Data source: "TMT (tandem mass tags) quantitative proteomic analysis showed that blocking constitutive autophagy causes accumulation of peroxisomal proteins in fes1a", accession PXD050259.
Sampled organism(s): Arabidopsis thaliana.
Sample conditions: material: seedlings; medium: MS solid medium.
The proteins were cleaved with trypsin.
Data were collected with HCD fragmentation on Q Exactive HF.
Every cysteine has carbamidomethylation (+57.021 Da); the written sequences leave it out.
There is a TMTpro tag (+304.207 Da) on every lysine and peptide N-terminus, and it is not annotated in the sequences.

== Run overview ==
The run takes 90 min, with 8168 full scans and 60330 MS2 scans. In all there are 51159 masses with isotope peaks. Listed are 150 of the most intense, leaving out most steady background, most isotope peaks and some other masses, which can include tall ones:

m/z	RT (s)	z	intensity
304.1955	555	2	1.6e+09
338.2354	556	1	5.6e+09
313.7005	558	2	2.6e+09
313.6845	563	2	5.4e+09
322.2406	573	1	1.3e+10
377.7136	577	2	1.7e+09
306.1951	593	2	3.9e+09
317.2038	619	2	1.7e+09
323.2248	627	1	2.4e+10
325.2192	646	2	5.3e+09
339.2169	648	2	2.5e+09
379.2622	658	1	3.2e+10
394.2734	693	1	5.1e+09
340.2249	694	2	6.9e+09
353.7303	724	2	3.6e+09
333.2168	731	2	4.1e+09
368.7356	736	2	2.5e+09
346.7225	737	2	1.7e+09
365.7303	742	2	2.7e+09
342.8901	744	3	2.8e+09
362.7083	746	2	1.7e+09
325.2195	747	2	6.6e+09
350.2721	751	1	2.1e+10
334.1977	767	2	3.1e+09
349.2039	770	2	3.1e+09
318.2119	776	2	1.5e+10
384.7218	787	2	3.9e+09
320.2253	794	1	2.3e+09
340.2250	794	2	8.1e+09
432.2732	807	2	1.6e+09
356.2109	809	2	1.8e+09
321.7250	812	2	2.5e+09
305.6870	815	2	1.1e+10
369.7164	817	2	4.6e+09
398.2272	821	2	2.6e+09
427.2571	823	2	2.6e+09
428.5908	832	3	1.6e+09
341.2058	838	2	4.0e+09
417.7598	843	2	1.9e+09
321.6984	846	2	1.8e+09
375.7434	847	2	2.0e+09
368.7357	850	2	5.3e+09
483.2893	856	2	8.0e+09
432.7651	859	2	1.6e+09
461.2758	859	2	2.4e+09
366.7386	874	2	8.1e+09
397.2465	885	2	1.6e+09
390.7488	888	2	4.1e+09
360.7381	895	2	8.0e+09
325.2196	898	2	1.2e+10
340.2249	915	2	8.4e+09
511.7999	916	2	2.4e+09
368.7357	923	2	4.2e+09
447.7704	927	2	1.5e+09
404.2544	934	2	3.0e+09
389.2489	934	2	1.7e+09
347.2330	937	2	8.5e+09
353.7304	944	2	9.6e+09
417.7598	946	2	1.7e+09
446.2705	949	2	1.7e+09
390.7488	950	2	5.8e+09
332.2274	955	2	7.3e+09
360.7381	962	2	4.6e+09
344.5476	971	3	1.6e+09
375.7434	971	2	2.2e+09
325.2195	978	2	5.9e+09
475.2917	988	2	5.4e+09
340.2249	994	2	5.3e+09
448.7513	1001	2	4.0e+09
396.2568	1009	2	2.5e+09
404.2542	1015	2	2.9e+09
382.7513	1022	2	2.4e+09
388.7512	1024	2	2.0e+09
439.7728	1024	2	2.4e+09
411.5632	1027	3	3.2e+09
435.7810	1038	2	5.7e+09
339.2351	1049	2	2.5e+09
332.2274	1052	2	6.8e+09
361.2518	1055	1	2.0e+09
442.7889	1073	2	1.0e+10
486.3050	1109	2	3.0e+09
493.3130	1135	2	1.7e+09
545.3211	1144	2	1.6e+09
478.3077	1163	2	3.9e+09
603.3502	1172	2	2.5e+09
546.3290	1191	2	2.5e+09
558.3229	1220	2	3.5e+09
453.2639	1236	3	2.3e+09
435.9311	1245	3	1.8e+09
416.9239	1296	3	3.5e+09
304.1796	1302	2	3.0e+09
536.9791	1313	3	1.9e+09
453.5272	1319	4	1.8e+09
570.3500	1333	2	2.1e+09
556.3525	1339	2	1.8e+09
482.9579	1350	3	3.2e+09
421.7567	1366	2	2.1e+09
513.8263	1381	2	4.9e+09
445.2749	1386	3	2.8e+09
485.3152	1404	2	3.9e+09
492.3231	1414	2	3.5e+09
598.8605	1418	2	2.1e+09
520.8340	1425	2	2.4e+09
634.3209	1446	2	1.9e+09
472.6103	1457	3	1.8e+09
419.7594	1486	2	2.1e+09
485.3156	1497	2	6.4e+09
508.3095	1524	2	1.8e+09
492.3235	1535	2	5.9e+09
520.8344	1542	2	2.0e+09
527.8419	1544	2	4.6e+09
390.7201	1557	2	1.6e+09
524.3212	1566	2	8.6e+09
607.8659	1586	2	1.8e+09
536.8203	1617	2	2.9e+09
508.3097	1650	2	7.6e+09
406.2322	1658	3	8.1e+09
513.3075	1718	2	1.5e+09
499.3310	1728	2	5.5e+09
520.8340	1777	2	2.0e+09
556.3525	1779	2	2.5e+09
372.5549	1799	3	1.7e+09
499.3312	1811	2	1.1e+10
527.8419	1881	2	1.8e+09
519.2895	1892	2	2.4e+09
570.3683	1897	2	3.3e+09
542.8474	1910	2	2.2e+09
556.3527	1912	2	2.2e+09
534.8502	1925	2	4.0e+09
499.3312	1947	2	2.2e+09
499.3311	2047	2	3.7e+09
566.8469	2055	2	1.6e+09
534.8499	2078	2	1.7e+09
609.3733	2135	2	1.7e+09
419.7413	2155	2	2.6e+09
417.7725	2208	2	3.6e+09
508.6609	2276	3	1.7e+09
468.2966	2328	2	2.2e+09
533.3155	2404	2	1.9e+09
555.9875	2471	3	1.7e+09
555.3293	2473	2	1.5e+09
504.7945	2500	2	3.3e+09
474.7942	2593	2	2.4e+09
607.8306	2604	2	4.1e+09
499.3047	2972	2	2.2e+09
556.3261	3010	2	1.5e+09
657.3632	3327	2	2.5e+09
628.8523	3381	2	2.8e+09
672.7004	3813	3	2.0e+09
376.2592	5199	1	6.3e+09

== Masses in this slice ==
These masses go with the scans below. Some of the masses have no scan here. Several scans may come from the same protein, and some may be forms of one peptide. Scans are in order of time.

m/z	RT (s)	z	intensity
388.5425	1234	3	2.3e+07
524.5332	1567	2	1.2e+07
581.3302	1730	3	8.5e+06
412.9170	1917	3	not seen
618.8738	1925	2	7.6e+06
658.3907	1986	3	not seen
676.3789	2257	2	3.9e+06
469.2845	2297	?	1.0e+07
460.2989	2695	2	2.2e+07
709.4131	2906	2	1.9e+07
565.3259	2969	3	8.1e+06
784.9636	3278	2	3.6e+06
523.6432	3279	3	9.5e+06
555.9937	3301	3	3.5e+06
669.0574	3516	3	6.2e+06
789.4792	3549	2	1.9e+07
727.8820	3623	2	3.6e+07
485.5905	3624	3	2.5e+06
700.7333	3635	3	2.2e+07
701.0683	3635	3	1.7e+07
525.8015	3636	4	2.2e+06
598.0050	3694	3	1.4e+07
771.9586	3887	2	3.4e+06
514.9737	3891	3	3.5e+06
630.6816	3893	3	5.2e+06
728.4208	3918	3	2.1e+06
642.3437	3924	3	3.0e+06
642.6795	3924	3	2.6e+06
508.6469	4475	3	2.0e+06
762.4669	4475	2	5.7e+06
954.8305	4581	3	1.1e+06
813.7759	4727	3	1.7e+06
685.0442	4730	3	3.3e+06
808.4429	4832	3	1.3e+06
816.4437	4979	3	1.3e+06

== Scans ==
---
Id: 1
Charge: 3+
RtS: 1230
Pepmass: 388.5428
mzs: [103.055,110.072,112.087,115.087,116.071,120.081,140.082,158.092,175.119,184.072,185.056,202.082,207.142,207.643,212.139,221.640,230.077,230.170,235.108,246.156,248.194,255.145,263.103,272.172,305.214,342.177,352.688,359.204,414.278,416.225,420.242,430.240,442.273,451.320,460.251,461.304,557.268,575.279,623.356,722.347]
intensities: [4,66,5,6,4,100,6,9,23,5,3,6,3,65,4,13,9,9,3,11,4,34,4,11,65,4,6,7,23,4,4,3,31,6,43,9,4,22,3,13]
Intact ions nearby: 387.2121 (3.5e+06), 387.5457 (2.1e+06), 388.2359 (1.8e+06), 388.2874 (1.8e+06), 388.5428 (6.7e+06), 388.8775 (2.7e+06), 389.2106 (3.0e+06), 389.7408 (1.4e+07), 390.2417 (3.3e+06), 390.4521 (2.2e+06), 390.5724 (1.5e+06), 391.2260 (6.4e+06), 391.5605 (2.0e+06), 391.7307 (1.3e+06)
Peak identities: 175.119 y1 +R | 272.172 y2 +P | 359.204 y3 +S | 460.251 y4 +T | 575.279 y5 +D | 722.347 y6 +F | 442.273 b1 +H | 221.640 b1²⁺ | 352.688 b3²⁺ +FD | 158.092 y1-NH3 | 255.145 y2-NH3 | 342.177 y3-NH3 | 557.268 y5-H2O | 414.278 a1 | 235.108 internal FD-CO | 263.103 internal FD | 110.072 imm H | 112.087 imm R-NH3 | 120.081 imm F | 305.214 tag ion
Sequence: HFDTSPR (99%)
Protein: NADP-dependent oxidoreductase domain-containing protein (At1g59960, A0A654EL92)

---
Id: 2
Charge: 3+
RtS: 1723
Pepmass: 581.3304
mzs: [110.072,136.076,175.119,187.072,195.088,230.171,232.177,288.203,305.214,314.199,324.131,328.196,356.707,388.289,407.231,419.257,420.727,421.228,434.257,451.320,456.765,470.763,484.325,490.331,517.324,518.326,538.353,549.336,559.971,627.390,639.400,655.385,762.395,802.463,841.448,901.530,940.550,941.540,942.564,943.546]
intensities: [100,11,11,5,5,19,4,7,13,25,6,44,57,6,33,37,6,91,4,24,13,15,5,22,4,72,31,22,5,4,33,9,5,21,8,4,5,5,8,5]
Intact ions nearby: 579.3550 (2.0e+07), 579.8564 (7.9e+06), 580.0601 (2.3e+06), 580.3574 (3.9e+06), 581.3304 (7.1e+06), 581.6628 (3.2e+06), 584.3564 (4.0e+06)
Peak identities: 451.320 y1 +K | 538.353 y2 +S | 639.400 y3 +T | 802.463 y4 +Y | 901.530 y5 +V | 419.257 b1 +N | 518.326 b2 +V | 655.385 b3 +H | 328.196 b3²⁺ | 356.707 b4²⁺ +G | 841.448 b5 +E | 421.228 b5²⁺ | 470.763 b6²⁺ +V | 490.331 a2 | 627.390 a3 | 187.072 internal GE | 195.088 internal HG | 324.131 internal HGE | 110.072 imm H | 136.076 imm Y | 305.214 tag ion
Sequence: NVHGEVYTSK (99%)
Protein: NADP-dependent oxidoreductase domain-containing protein (At1g59960, A0A654EL92)

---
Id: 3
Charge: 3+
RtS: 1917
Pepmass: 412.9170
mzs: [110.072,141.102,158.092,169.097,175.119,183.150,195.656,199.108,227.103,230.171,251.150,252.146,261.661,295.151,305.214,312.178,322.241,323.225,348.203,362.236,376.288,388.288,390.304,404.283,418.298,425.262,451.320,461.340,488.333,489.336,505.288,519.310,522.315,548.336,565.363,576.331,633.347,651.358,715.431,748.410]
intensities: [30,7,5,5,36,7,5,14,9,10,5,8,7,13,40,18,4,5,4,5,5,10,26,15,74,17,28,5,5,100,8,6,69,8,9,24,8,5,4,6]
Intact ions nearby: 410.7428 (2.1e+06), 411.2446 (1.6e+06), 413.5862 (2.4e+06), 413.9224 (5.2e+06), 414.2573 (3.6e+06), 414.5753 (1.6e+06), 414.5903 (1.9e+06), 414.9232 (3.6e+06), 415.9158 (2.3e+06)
Peak identities: 175.119 y1 +R | 312.178 y2 +H | 425.262 y3 +L | 522.315 y4 +P | 261.661 y4²⁺ | 651.358 y5 +E | 748.410 y6 +P | 418.298 b1 +I | 489.336 b2 +A | 715.431 b4 +PE | 158.092 y1-NH3 | 295.151 y2-NH3 | 505.288 y4-NH3 | 633.347 y5-H2O | 390.304 a1 | 461.340 a2 | 141.102 internal AP-CO | 169.097 internal AP | 199.108 internal PE-CO | 227.103 internal PE | 251.150 internal LH | 348.203 internal PLH | 110.072 imm H | 305.214 tag ion
Sequence: IAPEPLHR (99%)
Protein: 110 kDa U5 small nuclear ribonucleoprotein component CLO (CLO, Q9LNC5) (or a close relative)

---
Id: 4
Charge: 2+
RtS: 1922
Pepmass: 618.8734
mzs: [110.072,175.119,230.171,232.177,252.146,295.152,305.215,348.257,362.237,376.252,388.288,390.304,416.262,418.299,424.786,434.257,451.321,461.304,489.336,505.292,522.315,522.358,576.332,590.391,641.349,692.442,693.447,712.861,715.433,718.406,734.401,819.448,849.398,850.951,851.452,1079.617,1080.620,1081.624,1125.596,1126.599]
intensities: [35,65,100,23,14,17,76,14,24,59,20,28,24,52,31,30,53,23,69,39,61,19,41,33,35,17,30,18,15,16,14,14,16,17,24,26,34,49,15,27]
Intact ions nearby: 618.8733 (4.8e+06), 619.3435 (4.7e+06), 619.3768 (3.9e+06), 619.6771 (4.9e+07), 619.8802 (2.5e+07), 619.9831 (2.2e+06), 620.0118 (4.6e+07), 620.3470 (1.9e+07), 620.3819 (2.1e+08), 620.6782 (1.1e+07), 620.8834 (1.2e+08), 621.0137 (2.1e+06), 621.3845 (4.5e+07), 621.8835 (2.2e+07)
The same neutral mass as scan 3, in a different charge state and at about the same time. Recurring here: that scan's b1, b2, b4, y1 and y4.
Peak identities: 175.119 y1 +R | 522.315 y4 +PLH | 819.448 y7 +APE | 418.299 b1 +I | 489.336 b2 +A | 715.433 b4 +PE | 295.152 y2-NH3 | 505.292 y4-NH3 | 390.304 a1 | 110.072 imm H | 305.215 tag ion
Sequence: IAPEPLHR (95%)
Protein: 110 kDa U5 small nuclear ribonucleoprotein component CLO (CLO, Q9LNC5) (or a close relative)

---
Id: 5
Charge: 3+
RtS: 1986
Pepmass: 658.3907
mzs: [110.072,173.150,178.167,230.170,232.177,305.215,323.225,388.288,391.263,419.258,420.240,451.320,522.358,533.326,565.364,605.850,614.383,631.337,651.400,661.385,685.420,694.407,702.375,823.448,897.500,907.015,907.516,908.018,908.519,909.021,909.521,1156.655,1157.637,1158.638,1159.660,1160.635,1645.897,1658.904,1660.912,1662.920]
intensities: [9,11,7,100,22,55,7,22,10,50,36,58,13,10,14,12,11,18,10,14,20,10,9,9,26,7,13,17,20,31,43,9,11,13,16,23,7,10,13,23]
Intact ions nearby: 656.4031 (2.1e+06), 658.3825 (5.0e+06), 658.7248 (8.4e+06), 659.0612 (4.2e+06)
Peak identities: 451.320 y1 +K | 565.364 y2 +N | 694.407 y3 +E | 823.448 y4 +E | 420.240 b1 +D | 533.326 b2 +L | 661.385 b3 +Q | 305.215 tag ion
Sequence: DLQGKEENK (99%)
Protein: Probable starch synthase 4, chloroplastic/amyloplastic (SS4, Q0WVX5)

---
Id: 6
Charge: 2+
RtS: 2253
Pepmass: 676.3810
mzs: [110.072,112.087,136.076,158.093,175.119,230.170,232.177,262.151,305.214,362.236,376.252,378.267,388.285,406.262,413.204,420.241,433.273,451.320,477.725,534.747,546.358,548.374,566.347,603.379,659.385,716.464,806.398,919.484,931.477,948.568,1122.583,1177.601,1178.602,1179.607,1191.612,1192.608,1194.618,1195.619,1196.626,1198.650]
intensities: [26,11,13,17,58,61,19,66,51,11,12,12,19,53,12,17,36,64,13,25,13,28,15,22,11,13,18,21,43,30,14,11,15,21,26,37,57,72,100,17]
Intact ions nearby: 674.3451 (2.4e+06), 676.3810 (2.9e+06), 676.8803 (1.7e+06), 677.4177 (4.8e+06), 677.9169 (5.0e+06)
Peak identities: 175.119 y1 +R | 262.151 y2 +S | 806.398 y8 | 919.484 y9 +L | 433.273 b1 +Q | 546.358 b2 +L | 603.379 b3 +G | 716.464 b4 +L | 158.093 y1-NH3 | 112.087 imm R-NH3 | 305.214 tag ion
Sequence: QLGLSSAESR (99%)
Protein: Probable starch synthase 4, chloroplastic/amyloplastic (SS4, Q0WVX5)

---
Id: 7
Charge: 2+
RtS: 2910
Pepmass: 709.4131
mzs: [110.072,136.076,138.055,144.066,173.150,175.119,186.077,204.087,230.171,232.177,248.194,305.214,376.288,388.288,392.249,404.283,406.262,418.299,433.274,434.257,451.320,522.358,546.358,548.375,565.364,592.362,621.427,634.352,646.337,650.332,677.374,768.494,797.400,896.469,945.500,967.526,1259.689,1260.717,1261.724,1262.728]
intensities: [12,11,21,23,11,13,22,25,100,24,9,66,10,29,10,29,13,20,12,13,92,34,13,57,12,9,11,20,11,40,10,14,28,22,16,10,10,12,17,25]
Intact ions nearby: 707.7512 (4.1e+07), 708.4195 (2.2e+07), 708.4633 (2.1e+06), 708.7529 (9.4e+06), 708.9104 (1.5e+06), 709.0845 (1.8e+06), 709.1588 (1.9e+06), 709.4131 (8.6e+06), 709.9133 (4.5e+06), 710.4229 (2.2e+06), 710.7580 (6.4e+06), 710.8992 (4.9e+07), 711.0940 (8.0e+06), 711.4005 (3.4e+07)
Peak identities: 451.320 y1 +K | 522.358 y2 +A | 621.427 y3 +V | 768.494 y4 +F | 406.262 b1 +T | 650.332 b3 +ED | 797.400 b4 +F | 896.469 b5 +V | 305.214 tag ion
Sequence: TEDFVAK (99%)
Protein: Enoyl reductase (ER) domain-containing protein (At4g21580, A0A178V300)

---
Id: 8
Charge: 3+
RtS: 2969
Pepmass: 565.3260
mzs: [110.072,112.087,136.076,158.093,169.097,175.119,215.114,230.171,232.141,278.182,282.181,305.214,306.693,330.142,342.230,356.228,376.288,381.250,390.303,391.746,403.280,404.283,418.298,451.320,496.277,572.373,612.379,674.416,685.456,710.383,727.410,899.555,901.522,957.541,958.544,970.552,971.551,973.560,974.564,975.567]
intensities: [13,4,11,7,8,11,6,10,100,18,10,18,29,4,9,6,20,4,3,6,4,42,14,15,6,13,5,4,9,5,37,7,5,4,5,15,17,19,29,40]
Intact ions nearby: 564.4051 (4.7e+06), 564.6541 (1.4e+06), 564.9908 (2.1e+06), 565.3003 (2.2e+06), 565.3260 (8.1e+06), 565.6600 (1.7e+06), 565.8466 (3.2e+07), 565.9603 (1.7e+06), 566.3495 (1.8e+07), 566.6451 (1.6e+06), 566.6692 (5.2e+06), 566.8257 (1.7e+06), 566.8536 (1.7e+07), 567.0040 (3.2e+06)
Peak identities: 451.320 y1 +K | 418.298 b1 +L | 278.182 b2²⁺ +H | 612.379 b3 +G | 306.693 b3²⁺ | 356.228 b4²⁺ +V | 391.746 b5²⁺ +A | 390.303 a1 | 110.072 imm H | 305.214 tag ion
Sequence: LHGVAMDVDK picked at isotope +1 (99%)
Protein: 110 kDa U5 small nuclear ribonucleoprotein component CLO (CLO, Q9LNC5) (or a close relative)

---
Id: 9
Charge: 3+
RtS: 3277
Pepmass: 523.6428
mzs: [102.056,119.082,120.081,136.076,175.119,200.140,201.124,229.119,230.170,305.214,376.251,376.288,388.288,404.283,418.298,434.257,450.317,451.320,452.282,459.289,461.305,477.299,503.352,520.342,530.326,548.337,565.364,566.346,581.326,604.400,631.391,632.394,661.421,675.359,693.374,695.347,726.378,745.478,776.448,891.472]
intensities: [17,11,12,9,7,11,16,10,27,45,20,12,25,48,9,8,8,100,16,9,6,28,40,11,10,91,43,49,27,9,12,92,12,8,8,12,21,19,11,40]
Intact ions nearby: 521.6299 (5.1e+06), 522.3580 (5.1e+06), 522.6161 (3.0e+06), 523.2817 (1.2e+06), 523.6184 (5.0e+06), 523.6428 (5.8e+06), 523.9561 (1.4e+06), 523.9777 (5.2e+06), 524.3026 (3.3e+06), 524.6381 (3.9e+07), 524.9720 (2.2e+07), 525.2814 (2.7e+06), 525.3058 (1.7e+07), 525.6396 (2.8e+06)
Peak identities: 451.320 y1 +K | 565.364 y2 +N | 376.251 b1 +A | 477.299 b2 +T | 548.337 b3 +A | 661.421 b4 +L | 776.448 b5 +D | 891.472 b6 +D | 459.289 b2-H2O | 530.326 b3-H2O | 520.342 a3 | 305.214 tag ion
Sequence: ATALDDLNK (99%)
Protein: Probable starch synthase 4, chloroplastic/amyloplastic (SS4, Q0WVX5)

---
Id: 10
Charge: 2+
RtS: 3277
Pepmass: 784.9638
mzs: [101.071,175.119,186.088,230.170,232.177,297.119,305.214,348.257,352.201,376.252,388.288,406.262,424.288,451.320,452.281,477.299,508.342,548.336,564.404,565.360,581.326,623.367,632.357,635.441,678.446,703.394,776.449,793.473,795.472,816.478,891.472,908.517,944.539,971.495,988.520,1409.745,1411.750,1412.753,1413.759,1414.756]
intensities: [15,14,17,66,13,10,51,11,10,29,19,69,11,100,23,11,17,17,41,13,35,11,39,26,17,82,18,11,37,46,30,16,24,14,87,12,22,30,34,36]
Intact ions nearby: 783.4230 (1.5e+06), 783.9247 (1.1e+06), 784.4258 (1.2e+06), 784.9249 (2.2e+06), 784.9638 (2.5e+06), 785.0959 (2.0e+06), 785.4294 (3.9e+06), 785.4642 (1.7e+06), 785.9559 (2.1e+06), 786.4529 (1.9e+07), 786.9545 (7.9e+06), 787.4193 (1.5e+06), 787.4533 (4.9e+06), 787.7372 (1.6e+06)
Same neutral mass as scan 9, in a different charge state and at about the same time. Shared peaks include scan 9's b1, b2, b3, b5, b6, y1 and y2.
Peak identities: 451.320 y1 +K | 565.360 y2 +N | 678.446 y3 +L | 793.473 y4 +D | 376.252 b1 +A | 477.299 b2 +T | 548.336 b3 +A | 776.449 b5 +LD | 891.472 b6 +D | 348.257 a1 | 305.214 tag ion
Sequence: ATALDDLNK (99%)
Protein: Probable starch synthase 4, chloroplastic/amyloplastic (SS4, Q0WVX5)

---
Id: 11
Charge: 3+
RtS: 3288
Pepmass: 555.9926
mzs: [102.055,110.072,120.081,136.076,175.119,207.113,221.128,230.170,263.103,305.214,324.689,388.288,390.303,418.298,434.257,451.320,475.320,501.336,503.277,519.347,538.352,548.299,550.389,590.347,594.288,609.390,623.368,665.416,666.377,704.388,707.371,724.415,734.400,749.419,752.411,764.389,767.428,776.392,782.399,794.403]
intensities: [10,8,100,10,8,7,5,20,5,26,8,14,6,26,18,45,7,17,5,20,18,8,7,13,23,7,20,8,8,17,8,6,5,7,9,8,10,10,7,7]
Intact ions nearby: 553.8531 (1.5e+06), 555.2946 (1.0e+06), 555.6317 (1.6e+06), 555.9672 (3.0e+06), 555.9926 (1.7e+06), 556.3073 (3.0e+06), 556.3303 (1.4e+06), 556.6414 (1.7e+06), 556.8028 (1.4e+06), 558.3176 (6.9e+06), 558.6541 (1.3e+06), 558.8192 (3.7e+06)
Peak identities: no ion series assigned
Sequence: no confident match

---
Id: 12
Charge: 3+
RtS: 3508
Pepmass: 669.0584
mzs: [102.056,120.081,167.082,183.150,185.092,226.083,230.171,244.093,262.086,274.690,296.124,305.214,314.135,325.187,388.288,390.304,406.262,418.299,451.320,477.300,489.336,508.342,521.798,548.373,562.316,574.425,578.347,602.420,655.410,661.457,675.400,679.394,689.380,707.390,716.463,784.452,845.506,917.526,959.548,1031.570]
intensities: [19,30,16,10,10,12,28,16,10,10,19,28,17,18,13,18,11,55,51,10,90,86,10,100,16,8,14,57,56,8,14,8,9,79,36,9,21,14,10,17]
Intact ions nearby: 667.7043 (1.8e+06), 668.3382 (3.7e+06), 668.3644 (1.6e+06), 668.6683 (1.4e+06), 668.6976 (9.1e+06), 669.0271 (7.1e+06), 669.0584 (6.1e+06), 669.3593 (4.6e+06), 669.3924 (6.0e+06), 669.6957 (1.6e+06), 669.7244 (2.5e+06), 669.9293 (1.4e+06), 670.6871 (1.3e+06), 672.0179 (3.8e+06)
Peak identities: 451.320 y1 +K | 548.373 y2 +P | 274.690 y2²⁺ | 661.457 y3 +L | 406.262 b1 +T | 477.300 b2 +A | 578.347 b3 +T | 707.390 b4 +E | 917.526 b6 +PL | 1031.570 b7 +N | 689.380 b4-H2O | 679.394 a4 | 296.124 internal PSE-H2O | 314.135 internal PSE | 325.187 internal PLN | 102.056 imm E | 305.214 tag ion
Sequence: TATEPLNPSELPK (90%)
Protein: 110 kDa U5 small nuclear ribonucleoprotein component CLO (CLO, Q9LNC5) (or a close relative)

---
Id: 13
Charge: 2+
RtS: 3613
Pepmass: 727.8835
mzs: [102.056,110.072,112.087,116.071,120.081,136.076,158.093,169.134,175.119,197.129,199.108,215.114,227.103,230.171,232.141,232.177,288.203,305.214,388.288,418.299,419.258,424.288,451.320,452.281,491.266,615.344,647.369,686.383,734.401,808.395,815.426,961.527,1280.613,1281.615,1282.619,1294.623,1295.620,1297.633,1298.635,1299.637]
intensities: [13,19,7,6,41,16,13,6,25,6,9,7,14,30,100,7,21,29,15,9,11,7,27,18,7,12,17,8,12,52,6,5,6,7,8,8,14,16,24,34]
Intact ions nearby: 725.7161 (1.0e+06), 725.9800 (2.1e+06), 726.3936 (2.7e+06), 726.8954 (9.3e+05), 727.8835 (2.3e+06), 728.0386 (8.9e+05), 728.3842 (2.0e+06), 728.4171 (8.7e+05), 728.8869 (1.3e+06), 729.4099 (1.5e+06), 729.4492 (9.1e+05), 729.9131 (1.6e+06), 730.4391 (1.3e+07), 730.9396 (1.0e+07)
Peak identities: 175.119 y1 +R | 232.141 y2 +G | 808.395 y7 | 419.258 b1 +N | 647.369 b3 +LD | 734.401 b4 +S | 961.527 b6 +LN | 158.093 y1-NH3 | 215.114 y2-NH3 | 112.087 imm R-NH3 | 120.081 imm F | 305.214 tag ion
Sequence: NLDSLNFDGR (99%)
Protein: Enoyl reductase (ER) domain-containing protein (At4g21580, A0A178V300)

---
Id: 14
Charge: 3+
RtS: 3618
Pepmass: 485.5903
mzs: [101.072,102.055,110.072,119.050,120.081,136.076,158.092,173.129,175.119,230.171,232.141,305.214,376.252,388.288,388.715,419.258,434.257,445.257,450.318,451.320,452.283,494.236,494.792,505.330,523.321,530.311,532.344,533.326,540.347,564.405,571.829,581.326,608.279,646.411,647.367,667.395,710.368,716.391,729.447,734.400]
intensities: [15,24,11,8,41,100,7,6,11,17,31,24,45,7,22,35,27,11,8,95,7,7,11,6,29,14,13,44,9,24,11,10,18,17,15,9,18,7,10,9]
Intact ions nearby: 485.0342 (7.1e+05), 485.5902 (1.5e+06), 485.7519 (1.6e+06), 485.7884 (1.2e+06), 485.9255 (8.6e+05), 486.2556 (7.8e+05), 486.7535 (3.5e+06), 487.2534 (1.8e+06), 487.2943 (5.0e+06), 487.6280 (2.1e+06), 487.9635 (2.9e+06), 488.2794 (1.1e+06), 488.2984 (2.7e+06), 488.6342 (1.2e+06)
The same neutral mass as scan 13, in a different charge state and at about the same time. The peaks in common include scan 13's b1, b3, b4, y1 and y2.
Peak identities: 175.119 y1 +R | 232.141 y2 +G | 494.236 y4 +FD | 608.279 y5 +N | 419.258 b1 +N | 532.344 b2 +L | 647.367 b3 +D | 734.400 b4 +S | 158.092 y1-NH3 | 716.391 b4-H2O | 120.081 imm F | 305.214 tag ion
Sequence: NLDSLNFDGR (99%)
Protein: Enoyl reductase (ER) domain-containing protein (At4g21580, A0A178V300)

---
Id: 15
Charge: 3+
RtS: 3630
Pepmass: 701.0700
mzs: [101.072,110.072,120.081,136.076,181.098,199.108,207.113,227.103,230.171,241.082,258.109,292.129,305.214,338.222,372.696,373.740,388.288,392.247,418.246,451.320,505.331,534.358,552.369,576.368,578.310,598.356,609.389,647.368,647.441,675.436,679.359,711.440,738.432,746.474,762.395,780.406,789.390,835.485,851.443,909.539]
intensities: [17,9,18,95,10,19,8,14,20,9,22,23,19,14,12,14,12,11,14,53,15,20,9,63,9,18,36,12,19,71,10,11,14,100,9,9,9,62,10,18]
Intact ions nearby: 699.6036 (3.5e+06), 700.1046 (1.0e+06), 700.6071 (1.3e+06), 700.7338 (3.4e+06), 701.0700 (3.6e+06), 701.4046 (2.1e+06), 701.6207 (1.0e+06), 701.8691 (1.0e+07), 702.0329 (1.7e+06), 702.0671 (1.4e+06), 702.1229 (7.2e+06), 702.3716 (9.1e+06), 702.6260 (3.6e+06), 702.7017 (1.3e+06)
Peak identities: 451.320 y1 +K | 552.369 y2 +T | 609.389 y3 +G | 738.432 y4 +E | 835.485 y5 +P | 418.246 y5²⁺ | 392.247 b1 +S | 505.331 b2 +L | 576.368 b3 +A | 675.436 b4 +V | 746.474 b5 +A | 909.539 b6 +Y | 534.358 y2-H2O | 647.441 a4 | 199.108 internal PE-CO | 227.103 internal PE | 258.109 internal QE | 292.129 internal YQ | 101.072 imm Q | 136.076 imm Y | 305.214 tag ion
Sequence: SLAVAYQEVPEGTK picked at isotope +1 (99%)
Protein: ATPase 11, plasma membrane-type (AHA11, Q9LV11)

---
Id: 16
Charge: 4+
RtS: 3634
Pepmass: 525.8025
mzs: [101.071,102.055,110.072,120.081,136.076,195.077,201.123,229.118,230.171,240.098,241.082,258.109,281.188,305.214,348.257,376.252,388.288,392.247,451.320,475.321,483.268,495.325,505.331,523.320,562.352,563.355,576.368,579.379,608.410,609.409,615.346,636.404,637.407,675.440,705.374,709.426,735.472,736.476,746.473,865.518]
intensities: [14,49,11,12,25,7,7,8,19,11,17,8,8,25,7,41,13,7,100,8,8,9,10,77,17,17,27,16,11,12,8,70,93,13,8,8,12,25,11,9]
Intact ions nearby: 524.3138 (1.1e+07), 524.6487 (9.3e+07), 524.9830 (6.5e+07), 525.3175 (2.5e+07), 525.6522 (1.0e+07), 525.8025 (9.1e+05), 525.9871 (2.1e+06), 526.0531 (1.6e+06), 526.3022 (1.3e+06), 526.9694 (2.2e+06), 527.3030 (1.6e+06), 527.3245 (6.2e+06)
Peak identities: 451.320 y1 +K | 392.247 b1 +S | 505.331 b2 +L | 576.368 b3 +A | 675.440 b4 +V | 746.473 b5 +A | 101.071 imm Q | 102.055 imm E | 136.076 imm Y | 305.214 tag ion
Sequence: SLAVAYQEVPEGTK (90%)
Protein: ATPase 11, plasma membrane-type (AHA11, Q9LV11)

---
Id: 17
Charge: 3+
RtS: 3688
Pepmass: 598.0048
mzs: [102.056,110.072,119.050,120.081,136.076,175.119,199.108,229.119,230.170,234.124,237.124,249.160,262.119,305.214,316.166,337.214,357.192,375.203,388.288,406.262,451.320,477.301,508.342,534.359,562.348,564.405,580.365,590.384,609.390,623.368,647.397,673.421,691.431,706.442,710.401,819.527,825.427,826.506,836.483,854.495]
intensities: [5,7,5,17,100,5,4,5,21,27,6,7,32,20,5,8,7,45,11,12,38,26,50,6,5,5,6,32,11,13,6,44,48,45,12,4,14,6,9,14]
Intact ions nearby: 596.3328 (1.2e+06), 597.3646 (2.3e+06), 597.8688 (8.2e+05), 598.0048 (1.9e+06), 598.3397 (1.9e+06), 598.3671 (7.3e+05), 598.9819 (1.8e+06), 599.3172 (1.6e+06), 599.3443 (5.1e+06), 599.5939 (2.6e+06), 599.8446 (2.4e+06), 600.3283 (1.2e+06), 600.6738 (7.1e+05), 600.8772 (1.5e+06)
Peak identities: 451.320 y1 +K | 508.342 y2 +G | 623.368 y3 +D | 710.401 y4 +S | 825.427 y5 +D | 406.262 b1 +T | 477.301 b2 +A | 590.384 b3 +L | 691.431 b4 +T | 854.495 b5 +Y | 673.421 b4-H2O | 836.483 b5-H2O | 826.506 a5 | 229.119 internal ID | 136.076 imm Y | 305.214 tag ion
Sequence: TALTYIDSDGK (60%) / TAITYIDSDGK (35%)
Leucine and isoleucine cannot be told apart here.
Protein: ATPase 11, plasma membrane-type (AHA11, Q9LV11) (or a close relative)

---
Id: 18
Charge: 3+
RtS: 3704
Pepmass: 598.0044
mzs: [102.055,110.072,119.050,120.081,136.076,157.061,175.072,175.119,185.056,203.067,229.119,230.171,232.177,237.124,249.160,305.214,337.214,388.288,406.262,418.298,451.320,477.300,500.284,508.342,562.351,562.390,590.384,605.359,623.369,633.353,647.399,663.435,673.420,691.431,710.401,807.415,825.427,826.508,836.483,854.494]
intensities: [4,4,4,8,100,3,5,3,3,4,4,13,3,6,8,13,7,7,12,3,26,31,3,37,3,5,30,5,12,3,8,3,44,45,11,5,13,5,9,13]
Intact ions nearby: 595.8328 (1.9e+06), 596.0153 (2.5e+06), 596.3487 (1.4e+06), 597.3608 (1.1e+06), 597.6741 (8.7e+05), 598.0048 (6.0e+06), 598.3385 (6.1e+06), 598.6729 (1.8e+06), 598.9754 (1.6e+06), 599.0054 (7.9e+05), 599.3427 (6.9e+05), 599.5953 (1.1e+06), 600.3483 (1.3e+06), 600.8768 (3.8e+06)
Peak identities: 451.320 y1 +K | 508.342 y2 +G | 623.369 y3 +D | 710.401 y4 +S | 825.427 y5 +D | 406.262 b1 +T | 477.300 b2 +A | 590.384 b3 +L | 691.431 b4 +T | 854.494 b5 +Y | 605.359 y3-H2O | 807.415 y5-H2O | 673.420 b4-H2O | 836.483 b5-H2O | 562.390 a3 | 663.435 a4 | 175.072 internal DS-CO | 185.056 internal DS-H2O | 203.067 internal DS | 229.119 internal ID | 136.076 imm Y | 305.214 tag ion
Sequence: TALTYIDSDGK (60%) / TAITYIDSDGK (35%)
Leucine and isoleucine cannot be told apart here.
Protein: ATPase 11, plasma membrane-type (AHA11, Q9LV11) (or a close relative)

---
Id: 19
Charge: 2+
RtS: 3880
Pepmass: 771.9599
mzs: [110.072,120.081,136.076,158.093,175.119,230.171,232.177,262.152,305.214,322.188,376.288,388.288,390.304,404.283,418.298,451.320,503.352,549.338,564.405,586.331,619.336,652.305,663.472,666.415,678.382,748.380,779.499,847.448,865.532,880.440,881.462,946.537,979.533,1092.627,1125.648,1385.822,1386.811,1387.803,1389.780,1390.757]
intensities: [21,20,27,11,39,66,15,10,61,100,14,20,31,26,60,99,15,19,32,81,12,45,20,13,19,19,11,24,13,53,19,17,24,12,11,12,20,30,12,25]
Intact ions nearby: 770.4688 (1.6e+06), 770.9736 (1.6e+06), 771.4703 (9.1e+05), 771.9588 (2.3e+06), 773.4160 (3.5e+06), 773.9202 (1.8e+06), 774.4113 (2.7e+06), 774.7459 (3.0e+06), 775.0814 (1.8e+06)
Peak identities: 451.320 y1 +K | 564.405 y2 +L | 663.472 y3 +V | 865.532 y5 +SD | 418.298 b1 +I | 549.338 b2 +M | 678.382 b3 +E | 880.440 b5 +SD | 390.304 a1 | 305.214 tag ion
Sequence: IMESDVLK (90%)
Protein: NADP-dependent oxidoreductase domain-containing protein (At1g59960, A0A654EL92)

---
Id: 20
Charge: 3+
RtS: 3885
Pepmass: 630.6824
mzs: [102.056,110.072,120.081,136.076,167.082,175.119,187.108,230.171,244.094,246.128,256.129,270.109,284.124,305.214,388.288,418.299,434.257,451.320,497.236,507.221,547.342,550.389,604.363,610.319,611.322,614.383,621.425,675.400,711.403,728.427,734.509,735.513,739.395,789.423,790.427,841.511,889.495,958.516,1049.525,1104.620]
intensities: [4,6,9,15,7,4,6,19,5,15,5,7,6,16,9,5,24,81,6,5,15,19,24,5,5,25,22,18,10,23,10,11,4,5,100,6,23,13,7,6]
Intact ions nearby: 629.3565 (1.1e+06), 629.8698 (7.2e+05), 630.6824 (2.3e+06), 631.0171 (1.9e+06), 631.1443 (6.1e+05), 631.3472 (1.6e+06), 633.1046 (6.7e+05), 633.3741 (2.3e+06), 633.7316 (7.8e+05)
Peak identities: 451.320 y1 +K | 614.383 y2 +Y | 728.427 y3 +N | 841.511 y4 +I | 434.257 b1 +E | 547.342 b2 +L | 604.363 b3 +G | 675.400 b4 +A | 790.427 b5 +D | 889.495 b6 +V | 1049.525 b7 +C | 711.403 y3-NH3 | 244.094 internal GAD | 102.056 imm E | 136.076 imm Y | 305.214 tag ion
Sequence: ELGADVCINYK (99%)
Protein: Enoyl reductase (ER) domain-containing protein (At4g21580, A0A178V300)

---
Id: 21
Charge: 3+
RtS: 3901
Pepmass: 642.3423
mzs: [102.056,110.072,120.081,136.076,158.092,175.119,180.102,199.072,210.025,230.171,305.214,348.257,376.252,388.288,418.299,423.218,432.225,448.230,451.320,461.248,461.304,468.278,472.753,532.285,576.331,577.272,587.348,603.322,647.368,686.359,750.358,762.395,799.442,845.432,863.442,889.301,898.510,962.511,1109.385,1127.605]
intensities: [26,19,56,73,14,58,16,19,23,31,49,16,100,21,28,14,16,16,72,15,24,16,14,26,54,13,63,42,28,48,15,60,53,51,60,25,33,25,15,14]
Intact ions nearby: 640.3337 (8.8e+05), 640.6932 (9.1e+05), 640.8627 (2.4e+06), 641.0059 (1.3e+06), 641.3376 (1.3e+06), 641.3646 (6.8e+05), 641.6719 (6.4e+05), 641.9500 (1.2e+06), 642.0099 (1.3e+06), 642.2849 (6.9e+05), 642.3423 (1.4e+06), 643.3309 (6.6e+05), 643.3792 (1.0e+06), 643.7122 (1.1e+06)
Peak identities: 175.119 y1 +R | 461.248 y4 +QAS | 532.285 y5 +A | 603.322 y6 +A | 750.358 y7 +M[Oxidation] | 432.225 y8²⁺ +L | 461.304 b2 +GV | 576.331 b3 +D | 647.368 b4 +A | 762.395 b5 +D | 863.442 b6 +T | 962.511 b7 +V | 158.092 y1-NH3 | 686.359 y7-CH4SO | 799.442 y8-CH4SO | 423.218 y8-H2O²⁺ | 898.510 y9-CH4SO | 472.753 y9-H2O²⁺ | 845.432 b6-H2O | 305.214 tag ion
Sequence: GVDADTVVLM[Oxidation]AAQASR picked at isotope +1 (99%)
Protein: ATPase 11, plasma membrane-type (AHA11, Q9LV11)

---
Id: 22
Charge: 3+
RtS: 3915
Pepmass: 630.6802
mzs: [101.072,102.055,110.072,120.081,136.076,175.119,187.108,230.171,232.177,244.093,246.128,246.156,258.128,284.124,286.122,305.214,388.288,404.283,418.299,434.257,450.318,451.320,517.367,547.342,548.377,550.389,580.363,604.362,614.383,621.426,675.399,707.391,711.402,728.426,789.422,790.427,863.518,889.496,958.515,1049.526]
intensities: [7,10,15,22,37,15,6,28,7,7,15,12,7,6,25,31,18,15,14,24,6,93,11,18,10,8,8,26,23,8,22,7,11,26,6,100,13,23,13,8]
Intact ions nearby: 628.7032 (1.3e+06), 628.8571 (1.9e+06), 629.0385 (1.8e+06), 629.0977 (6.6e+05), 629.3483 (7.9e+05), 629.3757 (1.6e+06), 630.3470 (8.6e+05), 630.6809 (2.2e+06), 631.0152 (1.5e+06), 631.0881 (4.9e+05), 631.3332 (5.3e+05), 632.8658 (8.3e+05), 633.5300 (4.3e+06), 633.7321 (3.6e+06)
The same precursor as scan 20. The peaks in common include that scan's b3, b4, b5, b6, b7, y1, y2 and y3.
Peak identities: 451.320 y1 +K | 614.383 y2 +Y | 728.426 y3 +N | 434.257 b1 +E | 547.342 b2 +L | 604.362 b3 +G | 675.399 b4 +A | 790.427 b5 +D | 889.496 b6 +V | 1049.526 b7 +C | 711.402 y3-NH3 | 244.093 internal GAD | 102.055 imm E | 136.076 imm Y | 305.214 tag ion
Sequence: ELGADVCINYK (99%)
Protein: Enoyl reductase (ER) domain-containing protein (At4g21580, A0A178V300)

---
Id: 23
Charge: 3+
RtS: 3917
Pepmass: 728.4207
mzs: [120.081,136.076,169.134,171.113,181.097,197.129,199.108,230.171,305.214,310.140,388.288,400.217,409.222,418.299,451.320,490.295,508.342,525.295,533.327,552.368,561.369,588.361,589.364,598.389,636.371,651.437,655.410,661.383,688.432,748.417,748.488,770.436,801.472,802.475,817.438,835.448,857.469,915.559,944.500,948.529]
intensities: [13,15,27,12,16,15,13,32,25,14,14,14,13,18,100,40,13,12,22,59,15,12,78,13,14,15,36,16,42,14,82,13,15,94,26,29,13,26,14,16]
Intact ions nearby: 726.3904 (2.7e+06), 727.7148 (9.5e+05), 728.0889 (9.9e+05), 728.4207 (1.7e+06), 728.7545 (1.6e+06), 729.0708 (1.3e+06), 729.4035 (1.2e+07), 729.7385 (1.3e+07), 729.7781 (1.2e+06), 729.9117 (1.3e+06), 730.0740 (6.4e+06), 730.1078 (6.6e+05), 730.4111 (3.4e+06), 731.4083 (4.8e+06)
Peak identities: 451.320 y1 +K | 552.368 y2 +T | 651.437 y3 +V | 748.488 y4 +P | 418.299 b1 +I | 533.327 b2 +D | 661.383 b3 +Q | 748.417 b4 +S | 835.448 b5 +S | 948.529 b6 +L | 817.438 b5-H2O | 305.214 tag ion
Sequence: IDQSSLTGESLPVTK (60%) / IDQSSLTGESIPVTK (35%)
Leucine and isoleucine cannot be told apart here.
Protein: ATPase 11, plasma membrane-type (AHA11, Q9LV11) (or a close relative)

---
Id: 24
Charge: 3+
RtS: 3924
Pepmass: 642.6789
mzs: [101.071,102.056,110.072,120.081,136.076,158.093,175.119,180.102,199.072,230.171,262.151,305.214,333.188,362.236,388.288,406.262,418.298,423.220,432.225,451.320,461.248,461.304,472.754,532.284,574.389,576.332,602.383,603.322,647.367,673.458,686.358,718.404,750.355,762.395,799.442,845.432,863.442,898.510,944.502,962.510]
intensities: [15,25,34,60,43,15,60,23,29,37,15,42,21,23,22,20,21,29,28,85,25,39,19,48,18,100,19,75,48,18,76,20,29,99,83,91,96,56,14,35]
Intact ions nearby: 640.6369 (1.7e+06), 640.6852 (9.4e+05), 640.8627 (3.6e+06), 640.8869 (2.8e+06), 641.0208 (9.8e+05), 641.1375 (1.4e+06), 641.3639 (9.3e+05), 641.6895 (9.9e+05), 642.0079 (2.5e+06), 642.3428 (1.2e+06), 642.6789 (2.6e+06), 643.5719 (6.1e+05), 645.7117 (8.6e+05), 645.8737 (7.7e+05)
Peak identities: 175.119 y1 +R | 262.151 y2 +S | 333.188 y3 +A | 461.248 y4 +Q | 532.284 y5 +A | 603.322 y6 +A | 750.355 y7 +M[Oxidation] | 432.225 y8²⁺ +L | 362.236 b1 +G | 461.304 b2 +V | 576.332 b3 +D | 647.367 b4 +A | 762.395 b5 +D | 863.442 b6 +T | 962.510 b7 +V | 158.093 y1-NH3 | 686.358 y7-CH4SO | 799.442 y8-CH4SO | 423.220 y8-H2O²⁺ | 898.510 y9-CH4SO | 472.754 y9-H2O²⁺ | 845.432 b6-H2O | 944.502 b7-H2O | 101.071 imm Q | 305.214 tag ion
Sequence: GVDADTVVLM[Oxidation]AAQASR picked at isotope +2 (99%)
Protein: ATPase 11, plasma membrane-type (AHA11, Q9LV11)

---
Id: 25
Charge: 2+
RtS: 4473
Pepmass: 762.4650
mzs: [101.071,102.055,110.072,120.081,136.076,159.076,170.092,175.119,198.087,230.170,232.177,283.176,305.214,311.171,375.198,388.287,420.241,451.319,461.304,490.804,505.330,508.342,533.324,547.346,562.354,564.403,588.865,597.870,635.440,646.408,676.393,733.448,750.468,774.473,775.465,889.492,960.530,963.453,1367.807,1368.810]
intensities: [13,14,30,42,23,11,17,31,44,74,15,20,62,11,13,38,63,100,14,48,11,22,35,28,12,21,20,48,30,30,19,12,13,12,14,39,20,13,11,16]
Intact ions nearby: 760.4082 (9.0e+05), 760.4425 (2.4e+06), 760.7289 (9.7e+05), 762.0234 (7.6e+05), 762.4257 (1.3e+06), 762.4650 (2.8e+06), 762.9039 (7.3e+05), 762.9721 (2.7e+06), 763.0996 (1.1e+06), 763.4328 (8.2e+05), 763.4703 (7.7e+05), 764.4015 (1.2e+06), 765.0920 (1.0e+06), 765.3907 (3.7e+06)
Peak identities: 451.319 y1 +K | 564.403 y2 +L | 635.440 y3 +A | 750.468 y4 +D | 420.241 b1 +D | 533.324 b2 +L | 646.408 b3 +L | 774.473 b4 +Q | 889.492 b5 +D | 960.530 b6 +A | 505.330 a2 | 101.071 imm Q | 305.214 tag ion
Sequence: DLLQDALK (99%)
Protein: Xanthine dehydrogenase 1 (XDH1, Q8GUQ8)

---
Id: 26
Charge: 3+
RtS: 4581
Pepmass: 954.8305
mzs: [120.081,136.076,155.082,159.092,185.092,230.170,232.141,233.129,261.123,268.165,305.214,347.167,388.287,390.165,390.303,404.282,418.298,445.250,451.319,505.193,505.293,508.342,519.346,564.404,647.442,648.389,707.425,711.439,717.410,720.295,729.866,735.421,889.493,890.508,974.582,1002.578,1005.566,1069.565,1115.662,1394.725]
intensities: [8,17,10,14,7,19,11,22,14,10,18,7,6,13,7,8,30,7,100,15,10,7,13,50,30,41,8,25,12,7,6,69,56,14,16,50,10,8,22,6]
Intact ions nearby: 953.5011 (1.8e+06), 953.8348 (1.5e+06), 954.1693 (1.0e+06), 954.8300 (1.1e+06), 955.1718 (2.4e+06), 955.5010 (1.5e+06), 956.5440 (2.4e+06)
Peak identities: 451.319 y1 +K | 564.404 y2 +I | 711.439 y3 +M[Oxidation] | 1069.565 y6 +DGW | 729.866 y9²⁺ +PYE | 418.298 b1 +L | 519.346 b2 +T | 648.389 b3 +E | 735.421 b4 +S | 889.493 b6 +PG | 1002.578 b7 +L | 1115.662 b8 +I | 647.442 y3-CH4SO | 1005.566 y6-CH4SO | 1394.725 y9-CH4SO | 717.410 b4-H2O | 390.303 a1 | 707.425 a4 | 974.582 a7 | 155.082 internal PG | 185.092 internal SP | 233.129 internal PY-CO | 261.123 internal PY | 268.165 internal PGL | 390.165 internal PYE | 505.193 internal PYED | 136.076 imm Y | 159.092 imm W | 305.214 tag ion
Sequence: LTESPGLIN[Deamidated]SSPYEDGWM[Oxidation]IK (65%) / LTESPGLINSSPYEDGWM[Oxidation]IK picked at isotope +1 (30%)
A deamidated peptide is hard to tell from a heavier isotope of the unmodified one.
Protein: Glycine cleavage system H protein 3, mitochondrial (GDH3, Q9LQL0) (or a close relative)

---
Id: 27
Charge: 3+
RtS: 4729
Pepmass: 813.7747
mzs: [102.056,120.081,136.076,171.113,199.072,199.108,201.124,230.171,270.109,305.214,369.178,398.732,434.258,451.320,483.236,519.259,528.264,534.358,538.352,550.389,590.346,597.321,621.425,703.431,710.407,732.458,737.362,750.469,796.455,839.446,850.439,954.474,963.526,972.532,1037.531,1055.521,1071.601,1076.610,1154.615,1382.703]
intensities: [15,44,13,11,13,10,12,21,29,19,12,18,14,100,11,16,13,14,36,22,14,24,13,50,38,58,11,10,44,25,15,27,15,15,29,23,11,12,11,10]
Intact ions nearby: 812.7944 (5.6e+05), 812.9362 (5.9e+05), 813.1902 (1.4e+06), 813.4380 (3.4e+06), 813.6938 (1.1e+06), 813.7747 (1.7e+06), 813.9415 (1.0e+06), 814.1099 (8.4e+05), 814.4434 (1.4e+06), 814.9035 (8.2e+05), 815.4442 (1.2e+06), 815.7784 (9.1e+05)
Peak identities: 451.320 y1 +K | 796.455 y4 +PTM[Oxidation] | 398.732 y4²⁺ | 434.258 b1 +E | 597.321 b2 +Y | 710.407 b3 +L | 839.446 b4 +E | 954.474 b5 +D | 1055.521 b6 +T | 1382.703 b9 +VID | 534.358 y2-CH4SO | 732.458 y4-CH4SO | 1154.615 y7-NH3 | 171.113 internal PT-CO | 199.108 internal PT | 201.124 internal TV | 102.056 imm E | 120.081 imm F | 136.076 imm Y | 305.214 tag ion
Sequence: EYLEDTVIDFIPTM[Oxidation]K picked at isotope +1 (99%)
Protein: UDP-glycosyltransferase 85A1 (UGT85A1, Q9SK82)

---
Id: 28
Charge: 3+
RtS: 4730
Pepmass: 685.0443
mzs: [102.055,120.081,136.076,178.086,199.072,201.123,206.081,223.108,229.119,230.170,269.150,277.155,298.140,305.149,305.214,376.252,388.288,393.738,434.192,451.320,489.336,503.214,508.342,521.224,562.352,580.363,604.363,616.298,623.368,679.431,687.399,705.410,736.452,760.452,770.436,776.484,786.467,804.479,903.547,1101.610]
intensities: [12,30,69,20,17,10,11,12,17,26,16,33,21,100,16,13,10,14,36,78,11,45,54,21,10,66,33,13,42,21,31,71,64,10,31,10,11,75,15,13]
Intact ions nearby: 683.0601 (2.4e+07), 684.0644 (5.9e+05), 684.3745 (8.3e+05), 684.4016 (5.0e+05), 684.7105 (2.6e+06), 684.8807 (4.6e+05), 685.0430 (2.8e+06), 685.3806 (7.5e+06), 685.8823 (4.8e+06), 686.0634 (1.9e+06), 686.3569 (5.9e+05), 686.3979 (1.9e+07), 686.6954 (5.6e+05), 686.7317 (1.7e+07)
Peak identities: 451.320 y1 +K | 508.342 y2 +G | 623.368 y3 +D | 770.436 y4 +F | 376.252 b1 +A | 489.336 b2 +L | 604.363 b3 +D | 705.410 b4 +T | 804.479 b5 +V | 903.547 b6 +V | 687.399 b4-H2O | 786.467 b5-H2O | 1101.610 b8-H2O | 776.484 a5 | 201.123 internal TV | 229.119 internal LD | 102.055 imm E | 120.081 imm F | 136.076 imm Y | 305.214 tag ion
Sequence: ALDTVVESYFDGK picked at isotope +1 (99%)
Protein: Probable starch synthase 4, chloroplastic/amyloplastic (SS4, Q0WVX5)

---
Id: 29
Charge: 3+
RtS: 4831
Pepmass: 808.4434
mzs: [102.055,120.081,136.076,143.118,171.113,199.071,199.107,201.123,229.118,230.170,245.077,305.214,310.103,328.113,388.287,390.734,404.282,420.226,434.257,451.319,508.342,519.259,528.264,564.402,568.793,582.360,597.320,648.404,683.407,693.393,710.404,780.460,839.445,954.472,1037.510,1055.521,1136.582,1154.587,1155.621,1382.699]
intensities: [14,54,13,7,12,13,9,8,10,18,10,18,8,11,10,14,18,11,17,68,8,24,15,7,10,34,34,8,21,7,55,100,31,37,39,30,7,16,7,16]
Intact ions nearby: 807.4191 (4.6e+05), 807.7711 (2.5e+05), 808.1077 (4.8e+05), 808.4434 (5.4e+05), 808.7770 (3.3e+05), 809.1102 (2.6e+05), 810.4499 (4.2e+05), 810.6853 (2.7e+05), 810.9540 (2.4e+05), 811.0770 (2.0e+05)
Peak identities: 451.319 y1 +K | 582.360 y2 +M | 683.407 y3 +T | 780.460 y4 +P | 390.734 y4²⁺ | 434.257 b1 +E | 597.320 b2 +Y | 710.404 b3 +L | 839.445 b4 +E | 954.472 b5 +D | 1055.521 b6 +T | 1154.587 b7 +V | 1382.699 b9 +ID | 1037.510 b6-H2O | 1136.582 b7-H2O | 171.113 internal PT-CO | 199.107 internal PT | 201.123 internal TV | 229.118 internal ID | 245.077 internal ED | 102.055 imm E | 120.081 imm F | 136.076 imm Y | 305.214 tag ion
Sequence: EYLEDTVIDFIPTMK picked at isotope +1 (99%)
Protein: UDP-glycosyltransferase 85A1 (UGT85A1, Q9SK82)

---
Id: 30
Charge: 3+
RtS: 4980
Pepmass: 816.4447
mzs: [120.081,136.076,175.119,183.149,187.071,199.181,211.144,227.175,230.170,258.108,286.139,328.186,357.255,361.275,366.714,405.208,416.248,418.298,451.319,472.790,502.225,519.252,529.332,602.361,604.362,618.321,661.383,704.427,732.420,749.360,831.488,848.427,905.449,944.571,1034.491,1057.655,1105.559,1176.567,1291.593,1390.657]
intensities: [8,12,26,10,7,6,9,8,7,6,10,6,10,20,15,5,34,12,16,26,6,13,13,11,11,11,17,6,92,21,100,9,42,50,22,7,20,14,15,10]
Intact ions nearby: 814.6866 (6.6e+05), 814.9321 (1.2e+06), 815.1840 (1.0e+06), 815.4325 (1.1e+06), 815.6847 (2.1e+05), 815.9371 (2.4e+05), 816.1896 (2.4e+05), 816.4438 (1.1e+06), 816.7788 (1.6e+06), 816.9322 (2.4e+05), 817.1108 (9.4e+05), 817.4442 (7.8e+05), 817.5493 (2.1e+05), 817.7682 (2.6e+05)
Peak identities: 175.119 y1 +R | 405.208 y3 +TE | 519.252 y4 +N | 618.321 y5 +V | 749.360 y6 +M | 848.427 y7 +V | 905.449 y8 +G | 1034.491 y9 +E | 1176.567 y11 +AA | 1291.593 y12 +D | 1390.657 y13 +V | 418.298 b1 +L | 604.362 b3 +AD | 661.383 b4 +G | 732.420 b5 +A | 831.488 b6 +V | 944.571 b7 +L | 1057.655 b8 +I | 502.225 y4-NH3 | 704.427 a5 | 187.071 internal AD | 199.181 internal LI-CO | 227.175 internal LI | 258.108 internal DAA | 286.139 internal VDA | 328.186 internal IVD
Sequence: LADGAVLIVDAAEGVMVNTER (99%)
Protein: 110 kDa U5 small nuclear ribonucleoprotein component CLO (CLO, Q9LNC5)

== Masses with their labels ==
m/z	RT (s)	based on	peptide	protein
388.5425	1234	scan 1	HFDTSPR	NADP-dependent oxidoreductase domain-containing protein (A0A654EL92)
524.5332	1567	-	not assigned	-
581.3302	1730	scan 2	NVHGEVYTSK	NADP-dependent oxidoreductase domain-containing protein (A0A654EL92)
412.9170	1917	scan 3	IAPEPLHR	CLO (or a close relative)
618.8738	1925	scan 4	IAPEPLHR	CLO (or a close relative)
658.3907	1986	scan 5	DLQGKEENK	SS4
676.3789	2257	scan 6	QLGLSSAESR	SS4
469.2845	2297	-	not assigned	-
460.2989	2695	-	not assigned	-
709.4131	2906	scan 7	TEDFVAK	Enoyl reductase (ER) domain-containing protein (A0A178V300)
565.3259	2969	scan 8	LHGVAMDVDK picked at isotope +1	CLO (or a close relative)
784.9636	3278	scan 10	ATALDDLNK	SS4
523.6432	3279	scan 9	ATALDDLNK	SS4
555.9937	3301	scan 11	not assigned	-
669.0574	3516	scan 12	TATEPLNPSELPK	CLO (or a close relative)
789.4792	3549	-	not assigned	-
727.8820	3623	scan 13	NLDSLNFDGR	Enoyl reductase (ER) domain-containing protein (A0A178V300)
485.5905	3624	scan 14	NLDSLNFDGR	Enoyl reductase (ER) domain-containing protein (A0A178V300)
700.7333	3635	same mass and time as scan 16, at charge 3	SLAVAYQEVPEGTK	AHA11
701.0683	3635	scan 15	SLAVAYQEVPEGTK picked at isotope +1	AHA11
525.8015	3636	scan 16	SLAVAYQEVPEGTK	AHA11
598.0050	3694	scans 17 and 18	TALTYIDSDGK (I or L uncertain)	AHA11 (or a close relative)
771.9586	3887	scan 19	IMESDVLK	NADP-dependent oxidoreductase domain-containing protein (A0A654EL92)
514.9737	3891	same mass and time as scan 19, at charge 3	IMESDVLK	NADP-dependent oxidoreductase domain-containing protein (A0A654EL92)
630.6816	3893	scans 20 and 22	ELGADVCINYK	Enoyl reductase (ER) domain-containing protein (A0A178V300)
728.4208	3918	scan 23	IDQSSLTGESLPVTK (I or L uncertain)	AHA11 (or a close relative)
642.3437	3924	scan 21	GVDADTVVLM[Oxidation]AAQASR picked at isotope +1	AHA11
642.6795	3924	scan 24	GVDADTVVLM[Oxidation]AAQASR picked at isotope +2	AHA11
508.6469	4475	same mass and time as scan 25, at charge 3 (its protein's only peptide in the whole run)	DLLQDALK	XDH1 (rests on one peptide)
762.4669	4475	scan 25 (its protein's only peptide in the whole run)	DLLQDALK	XDH1 (rests on one peptide)
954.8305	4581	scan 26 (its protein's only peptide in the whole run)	LTESPGLIN[Deamidated]SSPYEDGWM[Oxidation]IK (uncertain)	GDH3 (or a close relative) (rests on one peptide)
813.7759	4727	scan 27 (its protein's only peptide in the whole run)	EYLEDTVIDFIPTM[Oxidation]K picked at isotope +1	UGT85A1 (rests on one peptide)
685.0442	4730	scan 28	ALDTVVESYFDGK picked at isotope +1	SS4
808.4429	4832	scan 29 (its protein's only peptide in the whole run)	EYLEDTVIDFIPTMK picked at isotope +1	UGT85A1 (rests on one peptide)
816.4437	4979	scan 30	LADGAVLIVDAAEGVMVNTER	CLO

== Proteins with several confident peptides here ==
- Scans 1, 2 and 19: 3 peptides of NADP-dependent oxidoreductase domain-containing protein (At1g59960, A0A654EL92). These scans cover residues 53-59, 232-239 and 302-311 of its 326 residues.
- Scans 3, 4, 8, 12 and 30: 4 peptides of 110 kDa U5 small nuclear ribonucleoprotein component CLO (CLO, Q9LNC5). These scans cover residues 232-252, 343-352, 604-616 and 810-817 of its 987 residues. 3 of the peptides could also come from a close relative.
- Scans 5, 6, 9, 10 and 28: 4 peptides of Probable starch synthase 4, chloroplastic/amyloplastic (SS4, Q0WVX5). These scans cover residues 207-215, 598-610, 817-825 and 831-840 of its 1040 residues.
- Scans 7, 13, 14, 20 and 22: 3 peptides of Enoyl reductase (ER) domain-containing protein (At4g21580, A0A178V300). These scans cover residues 182-199 and 224-233 of its 325 residues.
- Scans 15, 16, 17, 18, 21, 23 and 24: 4 peptides of ATPase 11, plasma membrane-type (AHA11, Q9LV11). These scans cover residues 180-194, 356-371, 411-421 and 461-474 of its 956 residues. 2 of the peptides could also come from a close relative.